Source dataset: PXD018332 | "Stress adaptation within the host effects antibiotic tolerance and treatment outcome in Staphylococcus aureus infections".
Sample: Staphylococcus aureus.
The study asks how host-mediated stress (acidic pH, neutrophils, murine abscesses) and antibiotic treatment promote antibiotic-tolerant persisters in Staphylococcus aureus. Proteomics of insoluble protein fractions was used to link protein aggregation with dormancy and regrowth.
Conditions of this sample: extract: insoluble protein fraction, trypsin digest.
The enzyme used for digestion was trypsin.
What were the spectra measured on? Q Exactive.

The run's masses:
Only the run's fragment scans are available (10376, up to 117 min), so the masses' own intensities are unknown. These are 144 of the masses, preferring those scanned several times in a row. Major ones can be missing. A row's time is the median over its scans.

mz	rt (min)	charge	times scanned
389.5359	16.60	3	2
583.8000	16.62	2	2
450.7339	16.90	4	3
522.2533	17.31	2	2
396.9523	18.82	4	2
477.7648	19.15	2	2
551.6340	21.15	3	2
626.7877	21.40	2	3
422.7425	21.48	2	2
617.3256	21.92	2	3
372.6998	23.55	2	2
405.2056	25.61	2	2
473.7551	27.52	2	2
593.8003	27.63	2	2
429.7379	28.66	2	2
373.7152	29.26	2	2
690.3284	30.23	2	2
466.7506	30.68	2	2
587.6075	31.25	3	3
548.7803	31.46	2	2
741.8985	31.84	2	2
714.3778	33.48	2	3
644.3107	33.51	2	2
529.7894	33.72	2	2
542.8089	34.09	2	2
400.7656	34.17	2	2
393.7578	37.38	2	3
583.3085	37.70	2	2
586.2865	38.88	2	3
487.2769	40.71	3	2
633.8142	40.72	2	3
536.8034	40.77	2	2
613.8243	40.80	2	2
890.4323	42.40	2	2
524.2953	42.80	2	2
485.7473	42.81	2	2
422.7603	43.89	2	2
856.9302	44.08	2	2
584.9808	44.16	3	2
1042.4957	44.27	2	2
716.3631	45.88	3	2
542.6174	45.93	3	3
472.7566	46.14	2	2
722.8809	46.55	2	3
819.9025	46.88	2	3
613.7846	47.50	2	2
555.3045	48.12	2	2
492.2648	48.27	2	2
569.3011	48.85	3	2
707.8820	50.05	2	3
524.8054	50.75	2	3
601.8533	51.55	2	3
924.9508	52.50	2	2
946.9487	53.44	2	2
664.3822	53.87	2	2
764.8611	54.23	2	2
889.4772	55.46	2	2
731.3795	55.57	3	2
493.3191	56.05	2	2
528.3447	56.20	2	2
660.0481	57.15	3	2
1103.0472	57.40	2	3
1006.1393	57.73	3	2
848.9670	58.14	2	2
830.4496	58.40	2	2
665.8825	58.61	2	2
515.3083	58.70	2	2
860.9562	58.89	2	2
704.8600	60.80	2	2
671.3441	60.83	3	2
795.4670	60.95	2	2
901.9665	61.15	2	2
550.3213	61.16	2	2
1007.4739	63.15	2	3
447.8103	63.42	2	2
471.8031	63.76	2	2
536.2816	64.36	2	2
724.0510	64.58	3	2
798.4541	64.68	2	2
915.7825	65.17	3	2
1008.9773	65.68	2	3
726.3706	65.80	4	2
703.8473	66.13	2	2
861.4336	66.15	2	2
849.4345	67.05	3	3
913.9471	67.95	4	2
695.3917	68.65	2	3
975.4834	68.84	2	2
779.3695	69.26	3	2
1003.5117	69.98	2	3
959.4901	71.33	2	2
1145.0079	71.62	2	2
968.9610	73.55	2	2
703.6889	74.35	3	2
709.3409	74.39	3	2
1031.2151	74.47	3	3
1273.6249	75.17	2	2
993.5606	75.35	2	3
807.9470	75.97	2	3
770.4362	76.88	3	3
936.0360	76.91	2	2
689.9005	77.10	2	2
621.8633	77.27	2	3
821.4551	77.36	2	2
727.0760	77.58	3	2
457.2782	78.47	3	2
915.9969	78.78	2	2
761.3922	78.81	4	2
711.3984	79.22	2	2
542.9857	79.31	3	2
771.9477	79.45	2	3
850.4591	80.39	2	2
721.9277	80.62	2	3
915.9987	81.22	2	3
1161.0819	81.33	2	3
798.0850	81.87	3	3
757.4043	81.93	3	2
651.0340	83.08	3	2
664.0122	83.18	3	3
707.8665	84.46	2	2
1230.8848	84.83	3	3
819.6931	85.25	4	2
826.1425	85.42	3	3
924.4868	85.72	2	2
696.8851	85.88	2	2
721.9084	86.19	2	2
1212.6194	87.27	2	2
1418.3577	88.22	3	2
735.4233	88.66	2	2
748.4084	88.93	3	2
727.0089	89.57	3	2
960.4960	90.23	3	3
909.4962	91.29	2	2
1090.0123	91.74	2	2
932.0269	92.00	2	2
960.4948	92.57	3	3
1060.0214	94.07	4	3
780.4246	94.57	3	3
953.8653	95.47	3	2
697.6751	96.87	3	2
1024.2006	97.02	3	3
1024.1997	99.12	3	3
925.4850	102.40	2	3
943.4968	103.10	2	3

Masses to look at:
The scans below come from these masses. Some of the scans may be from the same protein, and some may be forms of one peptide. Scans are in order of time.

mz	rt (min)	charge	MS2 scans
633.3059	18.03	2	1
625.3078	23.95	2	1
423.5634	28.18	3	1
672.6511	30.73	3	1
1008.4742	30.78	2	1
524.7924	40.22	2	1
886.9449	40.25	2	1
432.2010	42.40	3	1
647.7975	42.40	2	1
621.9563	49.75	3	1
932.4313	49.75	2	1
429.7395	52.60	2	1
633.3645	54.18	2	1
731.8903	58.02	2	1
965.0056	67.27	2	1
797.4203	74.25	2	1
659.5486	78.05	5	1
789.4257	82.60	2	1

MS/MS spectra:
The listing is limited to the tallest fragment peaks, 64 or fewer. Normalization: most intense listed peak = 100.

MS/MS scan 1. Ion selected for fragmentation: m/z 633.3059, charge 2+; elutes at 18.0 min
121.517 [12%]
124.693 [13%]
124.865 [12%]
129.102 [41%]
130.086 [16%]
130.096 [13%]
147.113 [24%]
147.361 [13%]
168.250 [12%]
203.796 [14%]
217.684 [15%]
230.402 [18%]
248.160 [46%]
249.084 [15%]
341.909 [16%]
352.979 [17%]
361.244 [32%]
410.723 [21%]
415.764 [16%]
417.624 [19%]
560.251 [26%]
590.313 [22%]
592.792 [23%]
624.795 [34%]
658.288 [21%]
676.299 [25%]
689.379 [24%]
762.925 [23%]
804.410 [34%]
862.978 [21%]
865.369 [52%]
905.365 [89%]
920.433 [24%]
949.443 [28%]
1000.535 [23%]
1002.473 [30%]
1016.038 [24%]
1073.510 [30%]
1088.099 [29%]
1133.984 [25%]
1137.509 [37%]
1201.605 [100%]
Leading candidate: KAM(+15.99)DDVGGDITK (0.99)
Peak annotations: 147.113 is y1; 248.160 is y2; 361.244 is y3; 590.313 is y6; 689.379 is y7; 804.410 is y8; 1137.509 is y11; 676.299 is b6; 905.365 is b9; 560.251 is b11^2+; 129.102 is y1-H2O; 130.086 is y1-NH3; 1002.473 is y10-CH4SO; 1073.510 is y11-CH4SO; 658.288 is b6-H2O; 624.795 is precursor-NH3^2+

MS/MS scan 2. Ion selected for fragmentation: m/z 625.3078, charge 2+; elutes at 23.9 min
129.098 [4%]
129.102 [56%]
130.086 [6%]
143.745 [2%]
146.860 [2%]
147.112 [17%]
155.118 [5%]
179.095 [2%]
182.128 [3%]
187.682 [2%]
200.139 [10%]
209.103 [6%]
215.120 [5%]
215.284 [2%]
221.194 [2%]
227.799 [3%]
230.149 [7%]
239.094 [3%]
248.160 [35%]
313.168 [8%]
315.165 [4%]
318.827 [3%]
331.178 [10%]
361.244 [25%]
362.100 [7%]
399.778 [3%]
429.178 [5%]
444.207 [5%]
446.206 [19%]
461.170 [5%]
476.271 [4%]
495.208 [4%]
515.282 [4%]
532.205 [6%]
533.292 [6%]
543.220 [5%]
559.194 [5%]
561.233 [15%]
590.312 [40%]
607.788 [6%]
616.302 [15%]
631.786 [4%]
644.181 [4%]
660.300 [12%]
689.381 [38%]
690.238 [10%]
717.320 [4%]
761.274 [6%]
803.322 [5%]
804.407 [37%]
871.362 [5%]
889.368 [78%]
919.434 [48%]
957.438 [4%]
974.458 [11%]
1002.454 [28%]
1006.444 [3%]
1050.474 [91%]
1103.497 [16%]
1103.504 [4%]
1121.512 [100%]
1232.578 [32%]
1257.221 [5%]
Against scan 1, the neutral mass is about 16.00 Da lighter. The peaks in common include that scan's y1, y2, y3, y6, y7 and y8. Shifted by that mass: that scan's b6 to 660.300, b9 to 889.368, y11 to 1121.512.
Leading candidate: KAMDDVGGDITK (0.99)
Peak annotations: 147.112 is y1; 248.160 is y2; 361.244 is y3; 476.271 is y4; 533.292 is y5; 590.312 is y6; 689.381 is y7; 804.407 is y8; 919.434 is y9; 1050.474 is y10; 1121.512 is y11; 200.139 is b2; 331.178 is b3; 446.206 is b4; 561.233 is b5; 660.300 is b6; 717.320 is b7; 889.368 is b9; 1002.454 is b10; 1103.504 is b11; 129.102 is y1-H2O; 130.086 is y1-NH3; 230.149 is y2-H2O; 515.282 is y5-H2O; 182.128 is b2-H2O; 313.168 is b3-H2O; 429.178 is b4-NH3; 543.220 is b5-H2O; 871.362 is b9-H2O; 974.458 is a10; 616.302 is precursor-H2O^2+; 362.100 is internal MDD; 461.170 is internal MDDV

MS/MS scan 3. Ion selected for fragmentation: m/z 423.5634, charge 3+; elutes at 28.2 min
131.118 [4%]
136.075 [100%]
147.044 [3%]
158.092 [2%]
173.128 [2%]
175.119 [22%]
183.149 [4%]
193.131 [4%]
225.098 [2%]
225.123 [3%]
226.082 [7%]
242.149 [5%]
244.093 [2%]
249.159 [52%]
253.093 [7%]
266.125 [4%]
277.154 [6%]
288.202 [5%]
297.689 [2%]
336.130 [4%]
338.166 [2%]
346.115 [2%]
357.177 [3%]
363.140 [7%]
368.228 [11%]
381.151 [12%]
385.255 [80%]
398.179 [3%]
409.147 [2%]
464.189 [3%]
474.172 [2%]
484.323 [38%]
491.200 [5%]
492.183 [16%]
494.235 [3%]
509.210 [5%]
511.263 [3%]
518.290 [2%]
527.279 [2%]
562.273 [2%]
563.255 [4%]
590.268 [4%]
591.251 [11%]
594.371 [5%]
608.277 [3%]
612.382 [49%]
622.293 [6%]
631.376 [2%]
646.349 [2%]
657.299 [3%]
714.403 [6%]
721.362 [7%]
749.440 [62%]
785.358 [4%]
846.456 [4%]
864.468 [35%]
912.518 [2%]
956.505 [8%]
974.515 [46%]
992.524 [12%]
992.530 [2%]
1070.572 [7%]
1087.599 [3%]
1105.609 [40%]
Leading candidate: YLQDHQVPIR (0.99)
Peak annotations: 175.119 is y1; 288.202 is y2; 385.255 is y3; 193.131 is y3^2+; 484.323 is y4; 612.382 is y5; 749.440 is y6; 864.468 is y7; 992.530 is y8; 1105.609 is y9; 277.154 is b2; 657.299 is b5; 785.358 is b6; 158.092 is y1-NH3; 368.228 is y3-NH3; 846.456 is y7-H2O; 974.515 is y8-H2O; 1087.599 is y9-H2O; 249.159 is a2; 225.098 is internal DH-CO; 242.149 is internal LQ; 244.093 is internal QD; 253.093 is internal DH; 266.125 is internal HQ; 357.177 is internal LQD; 381.151 is internal QDH; 494.235 is internal LQDH; 509.210 is internal QDHQ; 136.075 is Imm-Y

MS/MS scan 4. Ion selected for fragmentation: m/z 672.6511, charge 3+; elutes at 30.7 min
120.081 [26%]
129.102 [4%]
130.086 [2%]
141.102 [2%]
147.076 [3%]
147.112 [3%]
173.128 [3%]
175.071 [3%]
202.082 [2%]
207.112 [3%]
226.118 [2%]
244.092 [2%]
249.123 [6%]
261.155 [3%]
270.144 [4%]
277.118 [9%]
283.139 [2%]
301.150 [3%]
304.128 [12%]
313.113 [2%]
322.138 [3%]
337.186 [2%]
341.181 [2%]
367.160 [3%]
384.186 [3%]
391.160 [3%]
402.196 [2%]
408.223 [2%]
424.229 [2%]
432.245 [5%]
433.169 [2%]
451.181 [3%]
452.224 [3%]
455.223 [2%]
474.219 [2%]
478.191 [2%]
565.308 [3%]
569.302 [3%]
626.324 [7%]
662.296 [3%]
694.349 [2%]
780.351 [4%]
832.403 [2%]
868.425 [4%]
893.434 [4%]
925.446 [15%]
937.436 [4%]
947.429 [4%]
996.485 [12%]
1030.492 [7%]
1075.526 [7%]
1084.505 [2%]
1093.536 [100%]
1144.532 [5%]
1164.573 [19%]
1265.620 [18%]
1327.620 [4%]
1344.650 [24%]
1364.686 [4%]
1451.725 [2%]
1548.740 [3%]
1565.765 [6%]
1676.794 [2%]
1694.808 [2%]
Leading candidate: SSFENSVTAPAGNQGHGLDK (0.99)
Peak annotations: 147.112 is y1; 432.245 is y4; 569.302 is y5; 626.324 is y6; 868.425 is y8; 925.446 is y9; 996.485 is y10; 1093.536 is y11; 1164.573 is y12; 1265.620 is y13; 1364.686 is y14; 1451.725 is y15; 1565.765 is y16; 1694.808 is y17; 175.071 is b2; 322.138 is b3; 451.181 is b4; 129.102 is y1-H2O; 130.086 is y1-NH3; 1075.526 is y11-H2O; 1548.740 is y16-NH3; 1676.794 is y17-H2O; 304.128 is b3-H2O; 433.169 is b4-H2O; 147.076 is a2; 202.082 is internal NS; 226.118 is internal PAG; 244.092 is internal EN; 249.123 is internal FE-CO; 270.144 is internal TAP; 277.118 is internal FE; 283.139 is internal NSV-H2O; 301.150 is internal NSV; 341.181 is internal TAPA; 391.160 is internal FEN; 402.196 is internal NSVT; 478.191 is internal SFEN; 120.081 is Imm-F

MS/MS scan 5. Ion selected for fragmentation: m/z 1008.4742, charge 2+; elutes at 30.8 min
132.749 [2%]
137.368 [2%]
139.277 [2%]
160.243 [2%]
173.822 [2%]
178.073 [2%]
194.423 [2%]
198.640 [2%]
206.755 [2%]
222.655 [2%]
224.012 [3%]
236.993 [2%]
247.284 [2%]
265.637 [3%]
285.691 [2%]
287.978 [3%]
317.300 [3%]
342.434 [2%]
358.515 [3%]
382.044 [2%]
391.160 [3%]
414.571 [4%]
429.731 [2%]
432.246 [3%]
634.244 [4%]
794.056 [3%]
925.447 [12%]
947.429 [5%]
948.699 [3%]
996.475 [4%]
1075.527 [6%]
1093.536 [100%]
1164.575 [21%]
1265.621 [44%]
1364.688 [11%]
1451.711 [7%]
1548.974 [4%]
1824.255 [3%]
The same neutral mass as scan 4, at another charge and at about the same time. Recurring here: that scan's y4, y9, y10, y11, y12, y13, y14 and y15.
Leading candidate: SSFENSVTAPAGNQGHGLDK (0.90)
Peak annotations: 432.246 is y4; 925.447 is y9; 996.475 is y10; 1093.536 is y11; 1164.575 is y12; 1265.621 is y13; 1364.688 is y14; 1451.711 is y15; 1075.527 is y11-H2O; 634.244 is b6-H2O; 391.160 is internal FEN

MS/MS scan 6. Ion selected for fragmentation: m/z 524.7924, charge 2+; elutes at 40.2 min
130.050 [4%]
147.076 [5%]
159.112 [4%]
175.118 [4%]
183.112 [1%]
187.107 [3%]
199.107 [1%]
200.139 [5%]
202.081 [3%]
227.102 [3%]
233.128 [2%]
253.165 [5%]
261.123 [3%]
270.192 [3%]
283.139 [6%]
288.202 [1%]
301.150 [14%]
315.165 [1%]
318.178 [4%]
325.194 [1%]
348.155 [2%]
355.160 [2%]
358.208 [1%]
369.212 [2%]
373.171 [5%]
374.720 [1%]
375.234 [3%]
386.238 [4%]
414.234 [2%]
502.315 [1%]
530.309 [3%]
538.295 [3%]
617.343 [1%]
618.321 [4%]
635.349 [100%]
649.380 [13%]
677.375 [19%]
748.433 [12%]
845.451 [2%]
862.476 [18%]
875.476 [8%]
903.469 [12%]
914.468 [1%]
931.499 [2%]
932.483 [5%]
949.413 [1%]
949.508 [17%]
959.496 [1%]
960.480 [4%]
Leading candidate: VSNLPYSIR (0.99)
Peak annotations: 175.118 is y1; 288.202 is y2; 375.234 is y3; 538.295 is y4; 635.349 is y5; 318.178 is y5^2+; 748.433 is y6; 374.720 is y6^2+; 862.476 is y7; 949.508 is y8; 187.107 is b2; 301.150 is b3; 414.234 is b4; 270.192 is y2-H2O; 358.208 is y3-NH3; 617.343 is y5-H2O; 618.321 is y5-NH3; 845.451 is y7-NH3; 931.499 is y8-H2O; 932.483 is y8-NH3; 283.139 is b3-H2O; 159.112 is a2; 386.238 is a4; 202.081 is internal SN; 233.128 is internal PY-CO; 261.123 is internal PY; 315.165 is internal SNL; 348.155 is internal PYS

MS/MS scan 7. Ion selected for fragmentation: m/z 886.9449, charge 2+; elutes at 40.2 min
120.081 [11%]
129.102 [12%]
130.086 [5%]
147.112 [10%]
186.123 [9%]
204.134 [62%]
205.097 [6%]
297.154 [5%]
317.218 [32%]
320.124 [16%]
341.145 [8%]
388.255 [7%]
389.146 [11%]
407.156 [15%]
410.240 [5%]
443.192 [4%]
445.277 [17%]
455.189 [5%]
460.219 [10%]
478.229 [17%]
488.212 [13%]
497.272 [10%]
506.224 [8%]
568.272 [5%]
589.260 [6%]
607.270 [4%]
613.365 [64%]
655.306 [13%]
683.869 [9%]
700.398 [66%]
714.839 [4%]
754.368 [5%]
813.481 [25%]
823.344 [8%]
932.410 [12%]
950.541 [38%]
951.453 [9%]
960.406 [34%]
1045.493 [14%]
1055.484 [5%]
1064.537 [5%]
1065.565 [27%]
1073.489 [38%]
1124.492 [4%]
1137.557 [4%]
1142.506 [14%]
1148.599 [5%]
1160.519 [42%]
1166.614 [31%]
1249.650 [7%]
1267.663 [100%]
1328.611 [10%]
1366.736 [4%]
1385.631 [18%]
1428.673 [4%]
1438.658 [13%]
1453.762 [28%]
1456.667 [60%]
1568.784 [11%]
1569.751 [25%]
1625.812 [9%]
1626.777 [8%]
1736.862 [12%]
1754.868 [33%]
Leading candidate: FGDSVTTDHISPAGAIGK (0.99)
Peak annotations: 147.112 is y1; 204.134 is y2; 317.218 is y3; 388.255 is y4; 445.277 is y5; 613.365 is y7; 700.398 is y8; 813.481 is y9; 950.541 is y10; 1065.565 is y11; 1166.614 is y12; 1267.663 is y13; 1366.736 is y14; 683.869 is y14^2+; 1453.762 is y15; 1568.784 is y16; 1625.812 is y17; 205.097 is b2; 320.124 is b3; 407.156 is b4; 506.224 is b5; 607.270 is b6; 823.344 is b8; 960.406 is b9; 1073.489 is b10; 1160.519 is b11; 1328.611 is b13; 1385.631 is b14; 1456.667 is b15; 1569.751 is b16; 1626.777 is b17; 129.102 is y1-H2O; 130.086 is y1-NH3; 186.123 is y2-H2O; 1148.599 is y12-H2O; 1249.650 is y13-H2O; 389.146 is b4-H2O; 488.212 is b5-H2O; 589.260 is b6-H2O; 1055.484 is b10-H2O; 1142.506 is b11-H2O; 1438.658 is b15-H2O; 478.229 is a5; 932.410 is a9; 1045.493 is a10; 1428.673 is a15; 297.154 is internal PAGA; 410.240 is internal PAGAI; 455.189 is internal TTDH; 120.081 is Imm-F

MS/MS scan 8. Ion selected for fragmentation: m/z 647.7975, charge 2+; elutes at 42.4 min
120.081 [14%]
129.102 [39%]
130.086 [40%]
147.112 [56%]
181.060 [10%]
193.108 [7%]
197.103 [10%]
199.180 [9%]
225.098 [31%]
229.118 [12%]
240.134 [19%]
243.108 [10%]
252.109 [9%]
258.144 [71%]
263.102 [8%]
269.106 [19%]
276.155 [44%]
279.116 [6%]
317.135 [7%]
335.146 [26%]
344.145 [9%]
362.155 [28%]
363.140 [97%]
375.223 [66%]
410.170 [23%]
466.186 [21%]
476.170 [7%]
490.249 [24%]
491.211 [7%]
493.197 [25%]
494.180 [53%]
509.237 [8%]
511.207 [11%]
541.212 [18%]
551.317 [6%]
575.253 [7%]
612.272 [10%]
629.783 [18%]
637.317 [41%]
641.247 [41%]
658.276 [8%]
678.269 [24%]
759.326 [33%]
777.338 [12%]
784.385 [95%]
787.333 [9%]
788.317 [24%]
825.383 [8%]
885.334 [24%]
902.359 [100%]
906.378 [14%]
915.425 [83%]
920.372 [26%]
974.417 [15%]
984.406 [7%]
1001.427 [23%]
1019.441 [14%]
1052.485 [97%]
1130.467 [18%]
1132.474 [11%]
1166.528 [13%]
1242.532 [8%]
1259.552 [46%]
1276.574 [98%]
Leading candidate: QNHMFFDVEK (0.99)
Peak annotations: 147.112 is y1; 276.155 is y2; 375.223 is y3; 490.249 is y4; 637.317 is y5; 784.385 is y6; 915.425 is y7; 1052.485 is y8; 1166.528 is y9; 243.108 is b2; 511.207 is b4; 658.276 is b5; 920.372 is b7; 1019.441 is b8; 129.102 is y1-H2O; 130.086 is y1-NH3; 258.144 is y2-H2O; 575.253 is y9-NH3^2+; 225.098 is b2-H2O; 362.155 is b3-H2O; 363.140 is b3-NH3; 493.197 is b4-H2O; 494.180 is b4-NH3; 641.247 is b5-NH3; 787.333 is b6-H2O; 788.317 is b6-NH3; 902.359 is b7-H2O; 1001.427 is b8-H2O; 1130.467 is b9-H2O; 229.118 is internal VE; 252.109 is internal NH; 263.102 is internal FD; 269.106 is internal HM; 279.116 is internal MF; 344.145 is internal DVE; 410.170 is internal FFD; 491.211 is internal FDVE; 509.237 is internal FFDV; 541.212 is internal MFFD; 120.081 is Imm-F

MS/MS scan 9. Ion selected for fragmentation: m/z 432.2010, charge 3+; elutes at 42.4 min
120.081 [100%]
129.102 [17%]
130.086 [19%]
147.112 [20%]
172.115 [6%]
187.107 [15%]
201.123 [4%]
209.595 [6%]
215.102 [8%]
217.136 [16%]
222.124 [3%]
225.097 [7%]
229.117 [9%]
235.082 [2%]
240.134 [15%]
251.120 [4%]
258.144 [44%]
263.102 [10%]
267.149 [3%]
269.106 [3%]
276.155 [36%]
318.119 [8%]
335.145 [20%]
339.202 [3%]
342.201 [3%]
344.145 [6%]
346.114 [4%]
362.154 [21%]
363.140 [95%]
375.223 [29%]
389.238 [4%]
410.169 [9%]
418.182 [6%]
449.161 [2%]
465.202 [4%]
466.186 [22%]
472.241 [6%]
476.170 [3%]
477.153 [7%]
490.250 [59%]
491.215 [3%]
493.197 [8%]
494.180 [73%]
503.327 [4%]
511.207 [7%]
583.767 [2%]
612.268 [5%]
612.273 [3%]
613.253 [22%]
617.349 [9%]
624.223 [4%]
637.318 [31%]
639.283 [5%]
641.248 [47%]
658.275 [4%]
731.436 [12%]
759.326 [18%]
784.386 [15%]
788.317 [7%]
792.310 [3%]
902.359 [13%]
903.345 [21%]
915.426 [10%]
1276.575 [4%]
The same neutral mass as scan 8, at another charge and at about the same time. The peaks in common include that scan's b5, y1, y2, y3, y4, y5, y6 and y7.
Leading candidate: QNHMFFDVEK (0.99)
Peak annotations: 147.112 is y1; 276.155 is y2; 375.223 is y3; 490.250 is y4; 637.318 is y5; 784.386 is y6; 915.426 is y7; 583.767 is y9^2+; 511.207 is b4; 658.275 is b5; 129.102 is y1-H2O; 130.086 is y1-NH3; 258.144 is y2-H2O; 472.241 is y4-H2O; 225.097 is b2-H2O; 362.154 is b3-H2O; 363.140 is b3-NH3; 493.197 is b4-H2O; 494.180 is b4-NH3; 641.248 is b5-NH3; 788.317 is b6-NH3; 902.359 is b7-H2O; 903.345 is b7-NH3; 187.107 is internal DV-CO; 201.123 is internal VE-CO; 215.102 is internal DV; 229.117 is internal VE; 263.102 is internal FD; 269.106 is internal HM; 344.145 is internal DVE; 410.169 is internal FFD; 491.215 is internal FDVE; 120.081 is Imm-F

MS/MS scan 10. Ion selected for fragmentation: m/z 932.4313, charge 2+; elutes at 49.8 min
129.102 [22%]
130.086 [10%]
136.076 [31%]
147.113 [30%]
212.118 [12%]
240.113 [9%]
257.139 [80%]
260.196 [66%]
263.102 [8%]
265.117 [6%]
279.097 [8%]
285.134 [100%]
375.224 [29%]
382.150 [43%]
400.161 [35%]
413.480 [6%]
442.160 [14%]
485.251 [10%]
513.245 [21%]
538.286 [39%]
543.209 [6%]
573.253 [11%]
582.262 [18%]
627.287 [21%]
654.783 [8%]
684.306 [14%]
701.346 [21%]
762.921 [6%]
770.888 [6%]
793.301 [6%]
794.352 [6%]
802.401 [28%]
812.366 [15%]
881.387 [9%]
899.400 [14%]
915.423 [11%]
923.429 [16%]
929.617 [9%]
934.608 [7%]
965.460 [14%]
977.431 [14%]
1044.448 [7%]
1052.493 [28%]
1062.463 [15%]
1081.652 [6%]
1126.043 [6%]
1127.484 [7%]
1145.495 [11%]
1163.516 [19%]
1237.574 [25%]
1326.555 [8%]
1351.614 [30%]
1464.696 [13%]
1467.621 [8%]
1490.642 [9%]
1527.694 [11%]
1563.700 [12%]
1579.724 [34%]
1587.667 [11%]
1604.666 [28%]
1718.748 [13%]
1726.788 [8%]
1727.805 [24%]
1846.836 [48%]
Leading candidate: HFDLNGQSYTYYDLK (0.99)
Peak annotations: 147.113 is y1; 260.196 is y2; 375.224 is y3; 538.286 is y4; 701.346 is y5; 802.401 is y6; 965.460 is y7; 1052.493 is y8; 1237.574 is y10; 1351.614 is y11; 1464.696 is y12; 1579.724 is y13; 1726.788 is y14; 285.134 is b2; 400.161 is b3; 513.245 is b4; 627.287 is b5; 684.306 is b6; 812.366 is b7; 899.400 is b8; 1062.463 is b9; 1163.516 is b10; 582.262 is b10^2+; 1604.666 is b13; 129.102 is y1-H2O; 130.086 is y1-NH3; 382.150 is b3-H2O; 794.352 is b7-H2O; 881.387 is b8-H2O; 1044.448 is b9-H2O; 1145.495 is b10-H2O; 573.253 is b10-H2O^2+; 654.783 is b11-H2O^2+; 257.139 is a2; 485.251 is a4; 923.429 is precursor-H2O^2+; 263.102 is internal FD; 265.117 is internal YT; 279.097 is internal YD; 442.160 is internal YYD; 543.209 is internal TYYD; 136.076 is Imm-Y

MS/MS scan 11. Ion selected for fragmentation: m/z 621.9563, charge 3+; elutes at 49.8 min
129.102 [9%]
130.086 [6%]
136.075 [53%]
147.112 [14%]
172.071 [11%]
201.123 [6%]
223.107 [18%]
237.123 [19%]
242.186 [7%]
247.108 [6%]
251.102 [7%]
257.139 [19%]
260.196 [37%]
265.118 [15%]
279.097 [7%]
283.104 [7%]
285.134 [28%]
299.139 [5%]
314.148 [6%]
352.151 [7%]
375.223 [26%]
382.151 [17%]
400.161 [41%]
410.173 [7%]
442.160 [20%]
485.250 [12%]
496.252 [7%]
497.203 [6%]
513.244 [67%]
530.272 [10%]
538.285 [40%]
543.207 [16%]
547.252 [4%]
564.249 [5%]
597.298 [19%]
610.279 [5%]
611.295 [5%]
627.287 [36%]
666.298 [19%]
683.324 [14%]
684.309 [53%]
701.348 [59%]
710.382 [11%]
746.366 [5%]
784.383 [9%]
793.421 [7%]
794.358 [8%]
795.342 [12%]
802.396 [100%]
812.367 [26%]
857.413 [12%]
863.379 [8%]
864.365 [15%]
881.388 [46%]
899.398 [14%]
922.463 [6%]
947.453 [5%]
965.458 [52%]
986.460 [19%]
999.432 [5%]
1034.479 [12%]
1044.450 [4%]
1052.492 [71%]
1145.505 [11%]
Same neutral mass as scan 10, at another charge and at about the same time. Recurring here: that scan's y1, y2, y3, y4, y5, y6, y7 and y8.
Leading candidate: HFDLNGQSYTYYDLK (0.99)
Peak annotations: 147.112 is y1; 260.196 is y2; 375.223 is y3; 538.285 is y4; 701.348 is y5; 802.396 is y6; 965.458 is y7; 1052.492 is y8; 285.134 is b2; 400.161 is b3; 513.244 is b4; 627.287 is b5; 314.148 is b5^2+; 684.309 is b6; 812.367 is b7; 899.398 is b8; 129.102 is y1-H2O; 130.086 is y1-NH3; 242.186 is y2-H2O; 784.383 is y6-H2O; 947.453 is y7-H2O; 1034.479 is y8-H2O; 610.279 is y10-H2O^2+; 382.151 is b3-H2O; 666.298 is b6-H2O; 794.358 is b7-H2O; 795.342 is b7-NH3; 881.388 is b8-H2O; 1044.450 is b9-H2O; 1145.505 is b10-H2O; 257.139 is a2; 485.250 is a4; 172.071 is internal NG; 223.107 is internal SY-CO; 237.123 is internal YT-CO; 247.108 is internal YT-H2O; 251.102 is internal SY; 265.118 is internal YT; 279.097 is internal YD; 352.151 is internal SYT; 442.160 is internal YYD; 543.207 is internal TYYD; 136.075 is Imm-Y

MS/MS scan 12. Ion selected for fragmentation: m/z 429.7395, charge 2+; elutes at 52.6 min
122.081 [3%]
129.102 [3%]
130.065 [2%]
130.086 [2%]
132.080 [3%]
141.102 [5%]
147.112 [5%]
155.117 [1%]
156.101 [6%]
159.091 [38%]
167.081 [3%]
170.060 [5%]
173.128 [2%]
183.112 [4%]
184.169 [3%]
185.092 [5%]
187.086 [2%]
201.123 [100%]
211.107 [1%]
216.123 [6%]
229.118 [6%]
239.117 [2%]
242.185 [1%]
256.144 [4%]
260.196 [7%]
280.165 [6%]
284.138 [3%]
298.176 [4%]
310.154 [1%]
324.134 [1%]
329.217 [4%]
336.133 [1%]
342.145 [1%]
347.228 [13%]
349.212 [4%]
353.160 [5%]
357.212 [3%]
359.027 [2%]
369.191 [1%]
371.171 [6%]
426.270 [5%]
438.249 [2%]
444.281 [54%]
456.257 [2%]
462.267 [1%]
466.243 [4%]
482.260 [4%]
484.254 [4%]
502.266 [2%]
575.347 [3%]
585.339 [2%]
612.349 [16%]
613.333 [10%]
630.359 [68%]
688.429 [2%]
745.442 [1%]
Leading candidate: DIWPSIK (0.99)
Peak annotations: 147.112 is y1; 260.196 is y2; 347.228 is y3; 444.281 is y4; 630.359 is y5; 229.118 is b2; 129.102 is y1-H2O; 130.086 is y1-NH3; 242.185 is y2-H2O; 329.217 is y3-H2O; 426.270 is y4-H2O; 612.349 is y5-H2O; 613.333 is y5-NH3; 211.107 is b2-H2O; 201.123 is a2; 167.081 is internal PS-H2O; 185.092 is internal PS; 256.144 is internal WP-CO; 280.165 is internal PSI-H2O; 284.138 is internal WP; 298.176 is internal PSI; 353.160 is internal WPS-H2O; 371.171 is internal WPS; 484.254 is internal IWPS; 159.091 is Imm-W

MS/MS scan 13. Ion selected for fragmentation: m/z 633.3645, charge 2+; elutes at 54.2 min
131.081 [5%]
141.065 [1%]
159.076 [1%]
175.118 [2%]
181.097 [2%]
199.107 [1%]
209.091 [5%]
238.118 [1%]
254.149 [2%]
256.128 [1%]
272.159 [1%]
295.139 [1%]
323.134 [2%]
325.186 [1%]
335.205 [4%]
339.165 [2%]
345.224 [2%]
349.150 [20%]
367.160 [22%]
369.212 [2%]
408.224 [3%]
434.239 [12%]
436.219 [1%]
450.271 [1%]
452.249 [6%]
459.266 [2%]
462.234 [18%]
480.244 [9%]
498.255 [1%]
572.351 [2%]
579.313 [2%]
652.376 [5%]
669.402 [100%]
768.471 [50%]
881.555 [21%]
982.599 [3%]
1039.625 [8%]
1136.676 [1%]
Leading candidate: EPGTIVPLNGLR (0.99)
Peak annotations: 175.118 is y1; 345.224 is y3; 459.266 is y4; 572.351 is y5; 669.402 is y6; 335.205 is y6^2+; 768.471 is y7; 881.555 is y8; 982.599 is y9; 1039.625 is y10; 1136.676 is y11; 498.255 is b5; 652.376 is y6-NH3; 209.091 is b2-H2O; 367.160 is b4-H2O; 480.244 is b5-H2O; 579.313 is b6-H2O; 199.107 is a2; 256.128 is a3; 131.081 is internal GT-CO; 141.065 is internal GT-H2O; 159.076 is internal GT; 254.149 is internal GTI-H2O; 272.159 is internal GTI; 325.186 is internal PLN; 369.212 is internal PGTI

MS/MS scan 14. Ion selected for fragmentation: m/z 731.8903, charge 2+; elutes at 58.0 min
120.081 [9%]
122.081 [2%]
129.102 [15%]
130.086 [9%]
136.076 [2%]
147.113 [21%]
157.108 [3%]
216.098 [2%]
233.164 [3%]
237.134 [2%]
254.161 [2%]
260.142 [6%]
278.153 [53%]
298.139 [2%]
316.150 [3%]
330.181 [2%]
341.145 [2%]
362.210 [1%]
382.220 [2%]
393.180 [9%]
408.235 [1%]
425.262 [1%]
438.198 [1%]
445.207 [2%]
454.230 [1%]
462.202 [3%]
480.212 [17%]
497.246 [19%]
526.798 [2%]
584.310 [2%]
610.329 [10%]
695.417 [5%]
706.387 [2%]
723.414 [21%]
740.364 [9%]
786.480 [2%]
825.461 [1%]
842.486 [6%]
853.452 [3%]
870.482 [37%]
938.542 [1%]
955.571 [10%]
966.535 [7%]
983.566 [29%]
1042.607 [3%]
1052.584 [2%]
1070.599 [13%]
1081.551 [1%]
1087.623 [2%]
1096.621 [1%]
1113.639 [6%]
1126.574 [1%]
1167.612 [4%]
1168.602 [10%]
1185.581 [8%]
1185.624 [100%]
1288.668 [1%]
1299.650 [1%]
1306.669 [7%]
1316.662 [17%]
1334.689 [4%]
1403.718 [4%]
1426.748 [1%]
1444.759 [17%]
Leading candidate: RPQDLIFLSDMK (0.99)
Peak annotations: 147.113 is y1; 278.153 is y2; 393.180 is y3; 480.212 is y4; 740.364 is y6; 853.452 is y7; 966.535 is y8; 1081.551 is y9; 1306.669 is y11; 254.161 is b2; 382.220 is b3; 497.246 is b4; 610.329 is b5; 723.414 is b6; 362.210 is b6^2+; 870.482 is b7; 983.566 is b8; 1070.599 is b9; 1185.624 is b10; 1316.662 is b11; 129.102 is y1-H2O; 130.086 is y1-NH3; 260.142 is y2-H2O; 462.202 is y4-H2O; 1288.668 is y11-H2O; 237.134 is b2-NH3; 706.387 is b6-NH3; 1052.584 is b9-H2O; 526.798 is b9-H2O^2+; 1167.612 is b10-H2O; 1168.602 is b10-NH3; 584.310 is b10-H2O^2+; 695.417 is a6; 842.486 is a7; 955.571 is a8; 1042.607 is a9; 298.139 is internal LSD-H2O; 316.150 is internal LSD; 341.145 is internal PQD; 454.230 is internal PQDL; 120.081 is Imm-F

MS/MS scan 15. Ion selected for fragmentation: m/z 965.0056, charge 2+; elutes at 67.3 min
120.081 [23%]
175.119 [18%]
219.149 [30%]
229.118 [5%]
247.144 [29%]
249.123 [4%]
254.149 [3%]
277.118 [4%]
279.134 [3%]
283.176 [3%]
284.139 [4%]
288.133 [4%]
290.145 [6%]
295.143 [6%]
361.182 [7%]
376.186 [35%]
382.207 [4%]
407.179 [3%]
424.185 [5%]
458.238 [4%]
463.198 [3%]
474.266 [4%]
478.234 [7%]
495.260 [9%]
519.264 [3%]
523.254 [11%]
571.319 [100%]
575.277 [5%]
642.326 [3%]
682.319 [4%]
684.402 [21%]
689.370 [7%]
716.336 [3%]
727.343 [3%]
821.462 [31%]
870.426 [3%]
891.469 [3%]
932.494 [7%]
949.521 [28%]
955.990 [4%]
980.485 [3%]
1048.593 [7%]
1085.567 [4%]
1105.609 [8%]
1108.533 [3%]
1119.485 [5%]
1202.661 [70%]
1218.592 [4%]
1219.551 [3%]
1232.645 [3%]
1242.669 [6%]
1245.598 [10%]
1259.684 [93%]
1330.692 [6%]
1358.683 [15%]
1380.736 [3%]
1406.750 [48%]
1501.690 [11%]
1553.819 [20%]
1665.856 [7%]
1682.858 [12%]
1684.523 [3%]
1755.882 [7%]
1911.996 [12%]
Leading candidate: FVEFFGPGVQHLPLADR (0.99)
Peak annotations: 175.119 is y1; 290.145 is y2; 361.182 is y3; 474.266 is y4; 571.319 is y5; 684.402 is y6; 821.462 is y7; 949.521 is y8; 1048.593 is y9; 1105.609 is y10; 1202.661 is y11; 1259.684 is y12; 1406.750 is y13; 1553.819 is y14; 1682.858 is y15; 891.469 is y16^2+; 247.144 is b2; 376.186 is b3; 523.254 is b4; 727.343 is b6; 980.485 is b9; 1245.598 is b11; 1358.683 is b12; 932.494 is y8-NH3; 219.149 is a2; 495.260 is a4; 1330.692 is a12; 955.990 is precursor-H2O^2+; 229.118 is internal VE; 249.123 is internal EF-CO; 254.149 is internal PGV; 277.118 is internal EF; 295.143 is internal FF; 382.207 is internal PGVQ; 424.185 is internal EFF; 519.264 is internal PGVQH; 120.081 is Imm-F

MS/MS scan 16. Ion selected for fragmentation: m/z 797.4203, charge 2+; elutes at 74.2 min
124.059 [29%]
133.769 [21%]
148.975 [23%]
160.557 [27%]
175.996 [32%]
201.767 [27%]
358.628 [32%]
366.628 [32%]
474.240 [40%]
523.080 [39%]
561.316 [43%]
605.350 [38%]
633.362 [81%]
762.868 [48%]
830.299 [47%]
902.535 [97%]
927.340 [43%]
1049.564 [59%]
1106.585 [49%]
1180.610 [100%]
Leading candidate: SNLVMM(+15.99)GVLPLEFK (0.85)
Peak annotations: 633.362 is y5; 902.535 is y8; 1049.564 is y9; 1180.610 is y10

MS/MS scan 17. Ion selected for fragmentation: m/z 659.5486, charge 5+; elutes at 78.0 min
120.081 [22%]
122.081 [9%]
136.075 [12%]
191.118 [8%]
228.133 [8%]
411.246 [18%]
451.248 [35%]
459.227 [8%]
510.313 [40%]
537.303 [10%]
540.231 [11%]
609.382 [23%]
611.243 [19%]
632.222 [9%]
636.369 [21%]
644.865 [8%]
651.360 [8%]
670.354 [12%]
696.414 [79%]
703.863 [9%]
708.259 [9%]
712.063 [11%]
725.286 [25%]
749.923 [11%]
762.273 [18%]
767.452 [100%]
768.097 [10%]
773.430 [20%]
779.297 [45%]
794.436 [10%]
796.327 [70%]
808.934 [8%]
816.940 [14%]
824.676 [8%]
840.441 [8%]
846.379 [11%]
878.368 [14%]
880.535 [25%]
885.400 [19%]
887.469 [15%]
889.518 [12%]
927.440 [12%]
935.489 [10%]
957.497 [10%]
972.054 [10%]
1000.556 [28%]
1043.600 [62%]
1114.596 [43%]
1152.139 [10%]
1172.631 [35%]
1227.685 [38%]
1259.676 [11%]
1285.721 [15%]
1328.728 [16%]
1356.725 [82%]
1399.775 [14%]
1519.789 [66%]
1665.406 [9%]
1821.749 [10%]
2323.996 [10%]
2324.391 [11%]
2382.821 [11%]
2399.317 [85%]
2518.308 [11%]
Leading candidate: AFDNYNAVPPATGIVHQVNLEYLASVVHVR (0.99)
Peak annotations: 411.246 is y3; 510.313 is y4; 609.382 is y5; 696.414 is y6; 767.452 is y7; 880.535 is y8; 1043.600 is y9; 1172.631 is y10; 1285.721 is y11; 1399.775 is y12; 749.923 is y13^2+; 712.063 is y19^3+; 768.097 is y21^3+; 2399.317 is y22; 611.243 is b5; 725.286 is b6; 796.327 is b7; 708.259 is b6-NH3; 779.297 is b7-NH3; 878.368 is b8-NH3; 191.118 is a2; 228.133 is internal QV; 537.303 is internal PPATGI; 120.081 is Imm-F; 136.075 is Imm-Y

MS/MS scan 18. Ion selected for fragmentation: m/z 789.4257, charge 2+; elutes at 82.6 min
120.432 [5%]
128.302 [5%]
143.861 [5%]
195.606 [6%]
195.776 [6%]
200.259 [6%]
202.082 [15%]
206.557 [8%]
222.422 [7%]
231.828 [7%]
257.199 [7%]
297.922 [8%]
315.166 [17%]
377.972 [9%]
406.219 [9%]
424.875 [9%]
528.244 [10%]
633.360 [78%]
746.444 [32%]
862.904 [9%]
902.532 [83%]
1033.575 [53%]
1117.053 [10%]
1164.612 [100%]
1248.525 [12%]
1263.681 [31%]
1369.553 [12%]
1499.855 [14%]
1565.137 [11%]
Compared with scan 16, the neutral mass is about 15.99 Da lighter. The peaks in common include scan 16's y5 and y8. Shifted by that mass: scan 16's y9 to 1033.575, y10 to 1164.612.
Leading candidate: SNLVMMGVLPLEFK (0.99)
Peak annotations: 633.360 is y5; 746.444 is y6; 902.532 is y8; 1033.575 is y9; 1164.612 is y10; 1263.681 is y11; 202.082 is b2; 315.166 is b3; 528.244 is b5-NH3

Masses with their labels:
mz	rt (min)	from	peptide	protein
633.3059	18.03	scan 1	KAM(+15.99)DDVGGDITK	acnA
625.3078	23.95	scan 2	KAMDDVGGDITK	acnA
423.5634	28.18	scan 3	YLQDHQVPIR	acnA
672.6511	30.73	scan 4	SSFENSVTAPAGNQGHGLDK	acnA
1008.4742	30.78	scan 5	SSFENSVTAPAGNQGHGLDK	acnA
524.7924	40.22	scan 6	VSNLPYSIR	acnA
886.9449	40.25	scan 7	FGDSVTTDHISPAGAIGK	acnA
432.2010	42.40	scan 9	QNHMFFDVEK	acnA
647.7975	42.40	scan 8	QNHMFFDVEK	acnA
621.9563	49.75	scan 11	HFDLNGQSYTYYDLK	acnA
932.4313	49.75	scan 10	HFDLNGQSYTYYDLK	acnA
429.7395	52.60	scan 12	DIWPSIK	acnA
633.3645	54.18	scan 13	EPGTIVPLNGLR	acnA
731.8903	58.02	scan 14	RPQDLIFLSDMK	acnA
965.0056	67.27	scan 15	FVEFFGPGVQHLPLADR	acnA
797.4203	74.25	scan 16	SNLVMM(+15.99)GVLPLEFK	acnA
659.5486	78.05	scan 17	AFDNYNAVPPATGIVHQVNLEYLASVVHVR	acnA
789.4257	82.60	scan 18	SNLVMMGVLPLEFK	acnA

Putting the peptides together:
- Scans 1, 2, 3, 4, 5, 6, 7, 8, 9, 10, 11, 12, 13, 14, 15, 16, 17 and 18: 13 peptides of Aconitate hydratase A (acnA, P63433). These scans cover residues 12-26, 36-44, 105-116, 166-195, 284-300, 346-355, 380-411, 594-600, 661-672, 677-694, 701-710 and 813-826 of its 901 residues.